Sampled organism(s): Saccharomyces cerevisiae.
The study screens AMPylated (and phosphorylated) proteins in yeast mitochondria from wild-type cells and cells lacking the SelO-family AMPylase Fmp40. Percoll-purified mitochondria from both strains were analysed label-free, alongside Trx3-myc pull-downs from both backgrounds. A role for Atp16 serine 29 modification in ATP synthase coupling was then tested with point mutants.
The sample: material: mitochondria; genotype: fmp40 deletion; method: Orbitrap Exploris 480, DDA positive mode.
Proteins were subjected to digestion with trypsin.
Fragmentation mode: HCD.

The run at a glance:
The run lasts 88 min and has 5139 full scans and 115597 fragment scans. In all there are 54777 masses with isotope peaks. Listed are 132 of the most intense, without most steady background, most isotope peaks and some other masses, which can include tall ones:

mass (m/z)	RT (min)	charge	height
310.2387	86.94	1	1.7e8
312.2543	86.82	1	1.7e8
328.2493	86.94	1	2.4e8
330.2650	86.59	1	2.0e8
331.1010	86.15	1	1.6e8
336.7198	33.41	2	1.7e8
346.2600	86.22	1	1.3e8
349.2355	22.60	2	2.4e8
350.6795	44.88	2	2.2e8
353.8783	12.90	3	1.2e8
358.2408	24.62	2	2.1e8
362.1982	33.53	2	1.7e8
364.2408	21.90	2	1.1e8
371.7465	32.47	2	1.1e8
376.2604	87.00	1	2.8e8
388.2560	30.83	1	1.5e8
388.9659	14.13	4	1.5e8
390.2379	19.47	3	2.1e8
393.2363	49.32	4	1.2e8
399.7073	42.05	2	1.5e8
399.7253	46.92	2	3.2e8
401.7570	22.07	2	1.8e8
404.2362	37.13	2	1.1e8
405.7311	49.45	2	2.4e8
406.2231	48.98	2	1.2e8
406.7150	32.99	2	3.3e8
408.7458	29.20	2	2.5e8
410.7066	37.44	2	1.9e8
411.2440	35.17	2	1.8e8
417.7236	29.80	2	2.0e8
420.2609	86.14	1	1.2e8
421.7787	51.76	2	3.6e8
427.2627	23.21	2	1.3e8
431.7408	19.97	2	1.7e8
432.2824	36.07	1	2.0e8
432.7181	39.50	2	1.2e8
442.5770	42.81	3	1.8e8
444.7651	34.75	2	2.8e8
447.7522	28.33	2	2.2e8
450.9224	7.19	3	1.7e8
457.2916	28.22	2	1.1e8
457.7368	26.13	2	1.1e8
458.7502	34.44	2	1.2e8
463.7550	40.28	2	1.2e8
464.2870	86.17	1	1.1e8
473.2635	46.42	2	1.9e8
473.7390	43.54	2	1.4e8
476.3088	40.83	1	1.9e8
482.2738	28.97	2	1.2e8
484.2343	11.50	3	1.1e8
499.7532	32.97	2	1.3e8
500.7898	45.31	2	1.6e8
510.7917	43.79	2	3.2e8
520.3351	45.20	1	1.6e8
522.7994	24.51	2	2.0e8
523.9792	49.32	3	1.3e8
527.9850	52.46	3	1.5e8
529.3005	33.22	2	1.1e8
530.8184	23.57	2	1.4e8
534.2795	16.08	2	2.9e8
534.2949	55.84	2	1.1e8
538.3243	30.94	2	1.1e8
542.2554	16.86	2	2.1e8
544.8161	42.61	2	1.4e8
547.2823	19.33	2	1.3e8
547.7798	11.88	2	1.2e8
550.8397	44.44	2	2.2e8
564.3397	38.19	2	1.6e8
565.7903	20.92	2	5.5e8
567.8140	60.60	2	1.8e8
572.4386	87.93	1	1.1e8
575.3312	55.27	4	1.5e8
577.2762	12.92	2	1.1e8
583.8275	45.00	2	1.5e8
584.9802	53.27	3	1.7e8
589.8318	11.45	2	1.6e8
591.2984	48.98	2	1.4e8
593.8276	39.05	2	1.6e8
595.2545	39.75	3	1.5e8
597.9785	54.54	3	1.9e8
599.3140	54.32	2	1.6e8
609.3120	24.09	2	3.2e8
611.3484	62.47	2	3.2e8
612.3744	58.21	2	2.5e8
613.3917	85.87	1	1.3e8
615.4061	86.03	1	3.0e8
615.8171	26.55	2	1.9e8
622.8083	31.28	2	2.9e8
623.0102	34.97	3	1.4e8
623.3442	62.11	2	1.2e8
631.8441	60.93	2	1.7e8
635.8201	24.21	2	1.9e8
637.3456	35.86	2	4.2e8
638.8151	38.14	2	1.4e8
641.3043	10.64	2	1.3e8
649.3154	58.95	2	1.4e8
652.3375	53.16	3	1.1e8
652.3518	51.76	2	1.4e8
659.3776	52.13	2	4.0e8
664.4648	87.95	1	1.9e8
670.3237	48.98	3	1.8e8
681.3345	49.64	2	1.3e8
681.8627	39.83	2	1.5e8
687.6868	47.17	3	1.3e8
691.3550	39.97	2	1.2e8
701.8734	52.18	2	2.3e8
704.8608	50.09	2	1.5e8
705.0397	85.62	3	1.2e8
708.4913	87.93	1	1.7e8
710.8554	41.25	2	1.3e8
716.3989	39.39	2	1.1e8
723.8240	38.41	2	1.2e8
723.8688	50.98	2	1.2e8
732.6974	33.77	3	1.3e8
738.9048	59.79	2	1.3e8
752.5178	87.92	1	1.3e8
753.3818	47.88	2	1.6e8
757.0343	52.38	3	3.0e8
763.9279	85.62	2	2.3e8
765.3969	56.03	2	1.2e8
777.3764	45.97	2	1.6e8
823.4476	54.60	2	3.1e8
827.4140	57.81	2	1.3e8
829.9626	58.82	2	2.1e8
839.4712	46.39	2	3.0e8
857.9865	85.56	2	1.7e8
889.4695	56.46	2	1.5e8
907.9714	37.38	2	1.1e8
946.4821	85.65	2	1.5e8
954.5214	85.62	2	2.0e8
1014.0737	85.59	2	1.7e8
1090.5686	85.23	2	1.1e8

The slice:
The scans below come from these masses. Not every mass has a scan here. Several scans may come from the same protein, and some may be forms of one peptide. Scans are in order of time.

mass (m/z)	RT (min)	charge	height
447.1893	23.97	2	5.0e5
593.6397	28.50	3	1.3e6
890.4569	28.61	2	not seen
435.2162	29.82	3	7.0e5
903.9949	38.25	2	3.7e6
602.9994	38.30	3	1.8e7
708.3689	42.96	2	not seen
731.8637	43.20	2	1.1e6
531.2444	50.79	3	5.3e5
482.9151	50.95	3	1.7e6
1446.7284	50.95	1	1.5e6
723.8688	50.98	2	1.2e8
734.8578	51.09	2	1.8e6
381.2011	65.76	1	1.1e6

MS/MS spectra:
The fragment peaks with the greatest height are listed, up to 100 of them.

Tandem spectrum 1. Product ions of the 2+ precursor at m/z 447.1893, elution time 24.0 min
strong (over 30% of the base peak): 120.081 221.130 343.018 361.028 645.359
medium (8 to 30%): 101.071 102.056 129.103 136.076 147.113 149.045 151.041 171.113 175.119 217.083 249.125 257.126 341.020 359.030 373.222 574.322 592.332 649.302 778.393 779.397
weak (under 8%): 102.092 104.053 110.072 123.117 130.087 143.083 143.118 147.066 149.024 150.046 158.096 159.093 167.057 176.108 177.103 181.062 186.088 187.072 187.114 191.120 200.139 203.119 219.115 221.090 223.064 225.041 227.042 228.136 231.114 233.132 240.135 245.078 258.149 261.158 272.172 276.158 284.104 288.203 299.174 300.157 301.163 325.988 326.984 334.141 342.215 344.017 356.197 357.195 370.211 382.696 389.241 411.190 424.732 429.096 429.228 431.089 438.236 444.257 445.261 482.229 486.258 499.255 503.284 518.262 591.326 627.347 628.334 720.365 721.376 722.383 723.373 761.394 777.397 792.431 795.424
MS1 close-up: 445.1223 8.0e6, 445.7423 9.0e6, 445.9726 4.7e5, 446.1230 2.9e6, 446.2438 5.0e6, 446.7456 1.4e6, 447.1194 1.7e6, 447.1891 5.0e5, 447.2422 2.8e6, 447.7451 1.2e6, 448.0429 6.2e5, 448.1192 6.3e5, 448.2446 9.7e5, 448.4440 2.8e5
Peptide candidates:
1. DEMDDLR (0.85)
2. another sequence or form (0.15)
From: Mitochondrial outer membrane protein OM45 (OM45, P16547)
Fragment assignments: 175.12 (y1) | 288.20 (y2) | 518.26 (y4) | 649.30 (y5) | 245.08 (b2) | 158.10 (y1-NH3) | 217.08 (a2) | 102.06 (E immonium) | 104.05 (M immonium)
Probably co-isolated: TFAANLEK (2+, m/z 447.24): 147.11 (y1) | 249.13 (b2) | 276.16 (y2) | 389.24 (y3) | 503.28 (y4) | 574.32 (y5) | 645.36 (y6) | 792.43 (y7)

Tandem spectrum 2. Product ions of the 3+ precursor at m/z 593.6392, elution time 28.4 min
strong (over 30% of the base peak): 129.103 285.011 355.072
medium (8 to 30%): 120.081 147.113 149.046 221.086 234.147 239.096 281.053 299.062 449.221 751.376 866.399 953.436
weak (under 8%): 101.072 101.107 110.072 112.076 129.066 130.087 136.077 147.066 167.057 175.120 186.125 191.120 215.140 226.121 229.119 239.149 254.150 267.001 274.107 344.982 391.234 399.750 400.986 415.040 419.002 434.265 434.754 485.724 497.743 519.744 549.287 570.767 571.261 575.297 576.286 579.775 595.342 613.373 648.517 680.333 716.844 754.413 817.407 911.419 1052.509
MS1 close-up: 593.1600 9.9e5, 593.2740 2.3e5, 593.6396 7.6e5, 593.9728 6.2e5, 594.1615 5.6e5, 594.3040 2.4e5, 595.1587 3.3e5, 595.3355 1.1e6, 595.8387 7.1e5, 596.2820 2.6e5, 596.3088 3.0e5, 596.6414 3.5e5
Peptide candidates:
1. KQLDKNVSDAMDSLSK (0.99)
From: Mitochondrial outer membrane protein OM45 (OM45, P16547)
Fragment assignments: 147.11 (y1) | 234.15 (y2) | 434.27 (y4) | 549.29 (y5) | 680.33 (y6) | 751.38 (y7) | 866.40 (y8) | 953.44 (y9) | 1052.51 (y10) | 613.37 (b5) | 716.84 (b13++) | 129.10 (y1-H2O) | 130.09 (y1-NH3) | 817.41 (y15-NH3++) | 239.15 (b2-H2O) | 120.08 (b2-H2O++) | 101.11 (a1) | 101.07 (Q immonium)

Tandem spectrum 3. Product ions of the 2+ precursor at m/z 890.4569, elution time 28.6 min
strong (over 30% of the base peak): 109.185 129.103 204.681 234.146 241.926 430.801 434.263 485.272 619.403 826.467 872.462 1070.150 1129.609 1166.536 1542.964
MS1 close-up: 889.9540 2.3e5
Peptide candidates:
1. KQLDKNVSDAMDSLSK picked at isotope +1 (0.90)
From: Mitochondrial outer membrane protein OM45 (OM45, P16547)
Fragment assignments: 234.15 (y2) | 434.26 (y4) | 1166.54 (y11) | 485.27 (b4) | 826.47 (b7) | 129.10 (y1-H2O)

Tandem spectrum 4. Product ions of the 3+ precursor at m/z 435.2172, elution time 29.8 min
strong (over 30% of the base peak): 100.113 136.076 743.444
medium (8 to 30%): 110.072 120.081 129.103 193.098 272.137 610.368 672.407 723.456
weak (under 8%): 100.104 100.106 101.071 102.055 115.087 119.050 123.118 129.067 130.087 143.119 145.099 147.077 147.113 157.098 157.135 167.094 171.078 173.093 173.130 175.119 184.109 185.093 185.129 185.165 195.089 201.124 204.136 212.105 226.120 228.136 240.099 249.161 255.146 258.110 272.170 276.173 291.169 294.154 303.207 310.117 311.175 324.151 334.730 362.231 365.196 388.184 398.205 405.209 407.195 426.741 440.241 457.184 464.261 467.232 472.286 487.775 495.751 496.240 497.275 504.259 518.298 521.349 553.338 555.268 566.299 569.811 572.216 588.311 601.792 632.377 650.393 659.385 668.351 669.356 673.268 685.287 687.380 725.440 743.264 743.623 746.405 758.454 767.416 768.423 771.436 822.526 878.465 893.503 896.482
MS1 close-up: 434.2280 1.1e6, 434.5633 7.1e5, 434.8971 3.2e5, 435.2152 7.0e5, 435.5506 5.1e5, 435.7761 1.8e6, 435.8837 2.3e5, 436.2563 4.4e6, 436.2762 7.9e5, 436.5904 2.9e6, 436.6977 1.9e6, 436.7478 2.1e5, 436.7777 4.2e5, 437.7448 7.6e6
Peptide candidates:
1. TDGHFDLINSGK (0.90)
From: Required for respiratory growth protein 7, mitochondrial (RRG7, Q08774)
Fragment assignments: 147.11 (y1) | 204.14 (y2) | 291.17 (y3) | 405.21 (y4) | 518.30 (y5) | 746.41 (y7) | 601.79 (y11++) | 673.27 (b6) | 129.10 (y1-H2O) | 130.09 (y1-NH3) | 388.18 (y4-NH3) | 365.20 (y7-NH3++) | 110.07 (H immonium) | 120.08 (F immonium)

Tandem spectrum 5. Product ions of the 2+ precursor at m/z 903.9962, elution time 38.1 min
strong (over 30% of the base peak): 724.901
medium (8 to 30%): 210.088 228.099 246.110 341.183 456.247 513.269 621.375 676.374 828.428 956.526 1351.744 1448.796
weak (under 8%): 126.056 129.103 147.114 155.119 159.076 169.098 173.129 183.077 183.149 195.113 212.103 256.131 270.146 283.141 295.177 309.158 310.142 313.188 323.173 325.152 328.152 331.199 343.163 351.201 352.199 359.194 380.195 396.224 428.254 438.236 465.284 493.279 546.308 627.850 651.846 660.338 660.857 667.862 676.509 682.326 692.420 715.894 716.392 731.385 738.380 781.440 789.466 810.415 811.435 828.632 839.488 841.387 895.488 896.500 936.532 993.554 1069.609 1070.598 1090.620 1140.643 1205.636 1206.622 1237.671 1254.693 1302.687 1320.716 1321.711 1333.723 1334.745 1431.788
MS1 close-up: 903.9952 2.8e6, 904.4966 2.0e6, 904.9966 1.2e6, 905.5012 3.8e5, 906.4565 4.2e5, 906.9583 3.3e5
Peptide candidates:
1. ASSLPPNALKPAFGPPDK (0.99)
From: Cytochrome c oxidase subunit 13, mitochondrial (COX13, P32799)
Fragment assignments: 147.11 (y1) | 513.27 (y5) | 660.34 (y6) | 828.43 (y8) | 956.53 (y9) | 1069.61 (y10) | 1140.64 (y11) | 1254.69 (y12) | 627.85 (y12++) | 781.44 (y15++) | 159.08 (b2) | 246.11 (b3) | 359.19 (b4) | 456.25 (b5) | 738.38 (b8) | 1351.74 (b14) | 676.37 (b14++) | 1448.80 (b15) | 724.90 (b15++) | 129.10 (y1-H2O) | 810.42 (y8-H2O) | 1237.67 (y12-NH3) | 228.10 (b3-H2O) | 341.18 (b4-H2O) | 438.24 (b5-H2O) | 1333.72 (b14-H2O) | 667.86 (b14-NH3++) | 715.89 (b15-H2O++) | 716.39 (b15-NH3++) | 331.20 (a4) | 428.25 (a5) | 895.49 (parent-NH3++) | 169.10 (PA internal) | 195.11 (PP internal) | 212.10 (PN internal) | 283.14 (PNA internal) | 309.16 (PPN internal) | 310.14 (PPD internal) | 380.20 (PPNA internal) | 396.22 (PNAL internal) | 493.28 (PPNAL internal) | 621.38 (PPNALK internal)

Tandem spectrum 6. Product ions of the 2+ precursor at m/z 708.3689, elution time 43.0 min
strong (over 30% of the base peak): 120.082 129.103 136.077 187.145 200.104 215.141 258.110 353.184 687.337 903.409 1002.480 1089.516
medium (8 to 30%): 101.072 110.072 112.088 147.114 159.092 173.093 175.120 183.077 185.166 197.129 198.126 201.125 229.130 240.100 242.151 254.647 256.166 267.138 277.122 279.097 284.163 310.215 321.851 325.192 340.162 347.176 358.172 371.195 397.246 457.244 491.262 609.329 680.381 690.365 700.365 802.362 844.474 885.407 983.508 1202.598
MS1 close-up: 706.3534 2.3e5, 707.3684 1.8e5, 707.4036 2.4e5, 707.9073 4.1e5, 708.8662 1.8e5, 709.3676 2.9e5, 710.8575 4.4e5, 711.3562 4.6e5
Peptide candidates: no reliable match

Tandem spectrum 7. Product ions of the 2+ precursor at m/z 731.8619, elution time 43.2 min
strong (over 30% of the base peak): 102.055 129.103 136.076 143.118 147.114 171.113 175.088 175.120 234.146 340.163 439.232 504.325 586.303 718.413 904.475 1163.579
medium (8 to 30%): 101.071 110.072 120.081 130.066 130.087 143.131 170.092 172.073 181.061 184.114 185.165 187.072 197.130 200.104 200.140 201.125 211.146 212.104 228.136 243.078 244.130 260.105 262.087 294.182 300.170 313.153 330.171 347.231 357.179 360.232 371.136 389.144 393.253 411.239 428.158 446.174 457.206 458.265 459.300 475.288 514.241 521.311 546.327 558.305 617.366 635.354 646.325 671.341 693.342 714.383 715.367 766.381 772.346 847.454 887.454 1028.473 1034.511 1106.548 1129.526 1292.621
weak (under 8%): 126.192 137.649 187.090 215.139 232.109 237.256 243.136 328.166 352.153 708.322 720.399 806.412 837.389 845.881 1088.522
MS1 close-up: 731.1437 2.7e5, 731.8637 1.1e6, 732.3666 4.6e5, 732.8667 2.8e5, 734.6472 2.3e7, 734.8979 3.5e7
Peptide candidates:
1. GLEGW(ox)GETAAQLSK (0.90)
From: Mitochondrial outer membrane protein OM45 (OM45, P16547)
Fragment assignments: 147.11 (y1) | 234.15 (y2) | 347.23 (y3) | 475.29 (y4) | 546.33 (y5) | 617.37 (y6) | 718.41 (y7) | 847.45 (y8) | 904.48 (y9) | 1106.55 (y10) | 1163.58 (y11) | 1292.62 (y12) | 171.11 (b2) | 357.18 (b4) | 129.10 (y1-H2O) | 130.09 (y1-NH3) | 458.27 (y4-NH3) | 887.45 (y9-NH3) | 143.12 (a2) | 244.13 (TAA internal) | 101.07 (Q immonium) | 102.06 (E immonium)

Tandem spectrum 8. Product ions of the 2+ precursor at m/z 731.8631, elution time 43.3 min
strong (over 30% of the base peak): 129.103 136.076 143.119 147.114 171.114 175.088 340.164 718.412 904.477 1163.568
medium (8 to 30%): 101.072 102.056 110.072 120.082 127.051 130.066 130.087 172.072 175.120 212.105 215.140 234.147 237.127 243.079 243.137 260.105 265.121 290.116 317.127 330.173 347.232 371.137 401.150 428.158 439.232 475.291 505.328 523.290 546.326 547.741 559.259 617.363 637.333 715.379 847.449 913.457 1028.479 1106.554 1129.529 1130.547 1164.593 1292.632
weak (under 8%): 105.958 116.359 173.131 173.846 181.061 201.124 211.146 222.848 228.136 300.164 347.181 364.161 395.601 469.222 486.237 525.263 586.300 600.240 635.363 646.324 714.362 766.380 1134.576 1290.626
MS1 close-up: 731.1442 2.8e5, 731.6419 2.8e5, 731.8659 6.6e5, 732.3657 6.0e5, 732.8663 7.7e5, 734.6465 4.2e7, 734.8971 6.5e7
The same precursor as scan 7 and at about the same time. Shared peaks include scan 7's y5, y6, y7, y8, y9, y10, y11 and y12.
Peptide candidates:
1. GLEGW(ox)GETAAQLSK (0.90)
From: Mitochondrial outer membrane protein OM45 (OM45, P16547)
Fragment assignments: 147.11 (y1) | 234.15 (y2) | 347.23 (y3) | 475.29 (y4) | 546.33 (y5) | 617.36 (y6) | 718.41 (y7) | 847.45 (y8) | 904.48 (y9) | 1106.55 (y10) | 1163.57 (y11) | 1292.63 (y12) | 171.11 (b2) | 559.26 (b5) | 129.10 (y1-H2O) | 130.09 (y1-NH3) | 143.12 (a2) | 317.13 (GW(ox)G internal) | 101.07 (Q immonium) | 102.06 (E immonium)

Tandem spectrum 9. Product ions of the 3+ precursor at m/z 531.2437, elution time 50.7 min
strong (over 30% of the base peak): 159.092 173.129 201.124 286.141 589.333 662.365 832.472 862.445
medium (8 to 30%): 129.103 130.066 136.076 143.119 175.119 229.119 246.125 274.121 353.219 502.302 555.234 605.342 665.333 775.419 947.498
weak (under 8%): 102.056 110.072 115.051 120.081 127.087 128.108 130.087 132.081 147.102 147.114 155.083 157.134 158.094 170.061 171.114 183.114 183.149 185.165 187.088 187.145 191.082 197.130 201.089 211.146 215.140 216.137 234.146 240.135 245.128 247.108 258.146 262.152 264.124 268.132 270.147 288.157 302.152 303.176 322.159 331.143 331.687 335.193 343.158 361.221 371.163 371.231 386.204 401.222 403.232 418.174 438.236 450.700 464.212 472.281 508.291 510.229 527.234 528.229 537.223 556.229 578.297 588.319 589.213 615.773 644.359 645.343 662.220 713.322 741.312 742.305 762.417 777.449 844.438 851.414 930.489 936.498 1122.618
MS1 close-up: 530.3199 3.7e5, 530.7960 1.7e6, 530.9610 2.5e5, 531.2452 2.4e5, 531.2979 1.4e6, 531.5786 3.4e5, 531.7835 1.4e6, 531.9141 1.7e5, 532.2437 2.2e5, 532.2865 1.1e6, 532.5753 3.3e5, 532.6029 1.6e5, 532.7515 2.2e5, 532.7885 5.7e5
Peptide candidates:
1. QYGS(-h2o)HWWSGWTSK (0.35)
2. another sequence or form (0.65)
From: Mitochondrial outer membrane protein OM45 (OM45, P16547), if the peptide is right
Fragment assignments: 147.11 (y1) | 234.15 (y2) | 335.19 (y3) | 578.30 (y5) | 665.33 (y6) | 851.41 (y7) | 418.17 (b4) | 555.23 (b5) | 741.31 (b6) | 371.16 (b6++) | 129.10 (y1-H2O) | 130.09 (y1-NH3) | 216.14 (y2-H2O) | 159.09 (y3-H2O++) | 274.12 (b2-H2O) | 331.14 (b3-H2O) | 537.22 (b5-H2O) | 713.32 (a6) | 110.07 (H immonium) | 136.08 (Y immonium)

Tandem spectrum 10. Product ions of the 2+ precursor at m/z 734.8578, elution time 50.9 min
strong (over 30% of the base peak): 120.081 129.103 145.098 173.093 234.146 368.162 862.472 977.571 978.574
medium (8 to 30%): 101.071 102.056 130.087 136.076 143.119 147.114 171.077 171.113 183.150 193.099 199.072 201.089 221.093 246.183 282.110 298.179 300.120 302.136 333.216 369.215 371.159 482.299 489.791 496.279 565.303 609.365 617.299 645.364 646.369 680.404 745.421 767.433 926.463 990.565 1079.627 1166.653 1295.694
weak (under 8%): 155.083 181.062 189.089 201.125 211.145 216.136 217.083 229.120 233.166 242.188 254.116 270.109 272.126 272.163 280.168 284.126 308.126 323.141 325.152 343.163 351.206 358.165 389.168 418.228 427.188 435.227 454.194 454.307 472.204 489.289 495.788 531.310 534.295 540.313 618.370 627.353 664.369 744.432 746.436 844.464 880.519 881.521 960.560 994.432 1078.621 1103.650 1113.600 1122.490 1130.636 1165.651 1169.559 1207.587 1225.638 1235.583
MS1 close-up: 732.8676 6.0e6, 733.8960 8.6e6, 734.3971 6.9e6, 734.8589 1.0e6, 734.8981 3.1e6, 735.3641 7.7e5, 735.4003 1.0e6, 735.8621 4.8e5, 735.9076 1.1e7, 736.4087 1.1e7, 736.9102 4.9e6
Peptide candidates:
1. GLEGWGETAAQLSK, carrying a sodium ion in place of a proton (+21.982 Da) at an undetermined site (0.40)
2. another sequence or form (0.60)
From: Mitochondrial outer membrane protein OM45 (OM45, P16547), if the peptide is right
Fragment assignments: 147.11 (y1) | 234.15 (y2) | 435.23 (y8++) | 926.46 (y9) | 1169.56 (y11) | 171.11 (b2) | 994.43 (b10) | 1122.49 (b11) | 1235.58 (b12) | 129.10 (y1-H2O) | 130.09 (y1-NH3) | 216.14 (y2-H2O) | 143.12 (a2) | 272.16 (a3) | 1207.59 (a12) | 101.07 (Q immonium) | 102.06 (E immonium)

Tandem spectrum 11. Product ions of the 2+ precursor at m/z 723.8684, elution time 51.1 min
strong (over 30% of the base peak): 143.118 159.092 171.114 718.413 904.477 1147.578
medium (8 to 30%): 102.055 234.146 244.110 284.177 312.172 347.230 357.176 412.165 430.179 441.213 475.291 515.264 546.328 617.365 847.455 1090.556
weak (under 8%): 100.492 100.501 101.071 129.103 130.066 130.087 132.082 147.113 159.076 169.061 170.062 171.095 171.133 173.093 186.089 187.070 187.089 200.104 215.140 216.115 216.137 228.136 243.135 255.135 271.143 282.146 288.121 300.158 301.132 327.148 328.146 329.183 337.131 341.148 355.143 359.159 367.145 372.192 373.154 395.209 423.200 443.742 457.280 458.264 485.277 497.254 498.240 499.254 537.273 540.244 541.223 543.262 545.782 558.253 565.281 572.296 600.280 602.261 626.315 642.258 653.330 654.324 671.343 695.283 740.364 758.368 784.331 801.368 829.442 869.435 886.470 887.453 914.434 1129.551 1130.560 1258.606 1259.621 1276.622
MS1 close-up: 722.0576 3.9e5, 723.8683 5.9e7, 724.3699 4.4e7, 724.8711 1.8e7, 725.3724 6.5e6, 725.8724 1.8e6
Against scan 7, this peptide measures about 15.99 Da lighter. Shared peaks include scan 7's y2, y3, y4, y5, y6, y7, y8 and y9. Moved by the same mass: that scan's y10 to 1090.56, y11 to 1147.58, y12 to 1276.62.
Peptide candidates:
1. GLEGWGETAAQLSK (0.99)
From: Mitochondrial outer membrane protein OM45 (OM45, P16547)
Fragment assignments: 147.11 (y1) | 234.15 (y2) | 347.23 (y3) | 475.29 (y4) | 546.33 (y5) | 617.37 (y6) | 718.41 (y7) | 847.46 (y8) | 904.48 (y9) | 1090.56 (y10) | 545.78 (y10++) | 1147.58 (y11) | 1276.62 (y12) | 171.11 (b2) | 300.16 (b3) | 357.18 (b4) | 543.26 (b5) | 600.28 (b6) | 129.10 (y1-H2O) | 130.09 (y1-NH3) | 216.14 (y2-H2O) | 457.28 (y4-H2O) | 458.26 (y4-NH3) | 829.44 (y8-H2O) | 886.47 (y9-H2O) | 887.45 (y9-NH3) | 537.27 (y10-NH3++) | 1130.56 (y11-NH3) | 1258.61 (y12-H2O) | 282.15 (b3-H2O) | 143.12 (a2) | 329.18 (a4) | 515.26 (a5) | 173.09 (TA internal) | 200.10 (AQ internal) | 215.14 (LE-CO internal) | 216.12 (GW-CO internal) | 243.14 (LE internal) | 244.11 (GW internal) | 271.14 (AAQ internal) | 288.12 (GET internal) | 301.13 (GWG internal) | 355.14 (EGW-H2O internal) | 359.16 (GETA internal) | 372.19 (TAAQ internal) | 373.15 (EGW internal) | 101.07 (Q immonium) | 102.06 (E immonium) | 159.09 (W immonium)

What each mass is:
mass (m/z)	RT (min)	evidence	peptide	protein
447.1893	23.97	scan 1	DEMDDLR	OM45
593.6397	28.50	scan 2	KQLDKNVSDAMDSLSK	OM45
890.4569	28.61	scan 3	KQLDKNVSDAMDSLSK picked at isotope +1	OM45
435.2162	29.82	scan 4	TDGHFDLINSGK	RRG7
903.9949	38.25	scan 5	ASSLPPNALKPAFGPPDK	COX13
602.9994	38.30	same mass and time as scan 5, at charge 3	ASSLPPNALKPAFGPPDK	COX13
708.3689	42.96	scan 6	unlabelled	-
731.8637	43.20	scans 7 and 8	GLEGW(ox)GETAAQLSK	OM45
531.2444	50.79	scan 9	QYGS(-h2o)HWWSGWTSK (only a guess)	OM45, if the peptide is right
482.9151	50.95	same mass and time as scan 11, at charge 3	GLEGWGETAAQLSK	OM45
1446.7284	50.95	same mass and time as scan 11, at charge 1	GLEGWGETAAQLSK	OM45
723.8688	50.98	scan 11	GLEGWGETAAQLSK	OM45
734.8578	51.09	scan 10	GLEGWGETAAQLSK plus a sodium ion in place of a proton (+21.982 Da), site not determined (only a guess)	OM45, if the peptide is right
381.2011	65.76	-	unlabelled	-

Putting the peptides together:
- Scans 1, 2, 3, 7, 8 and 11: 3 peptides of Mitochondrial outer membrane protein OM45 (OM45, P16547). These scans cover residues 284-304 and 312-327 of its 393 residues. Scans 9 and 10 may belong here too.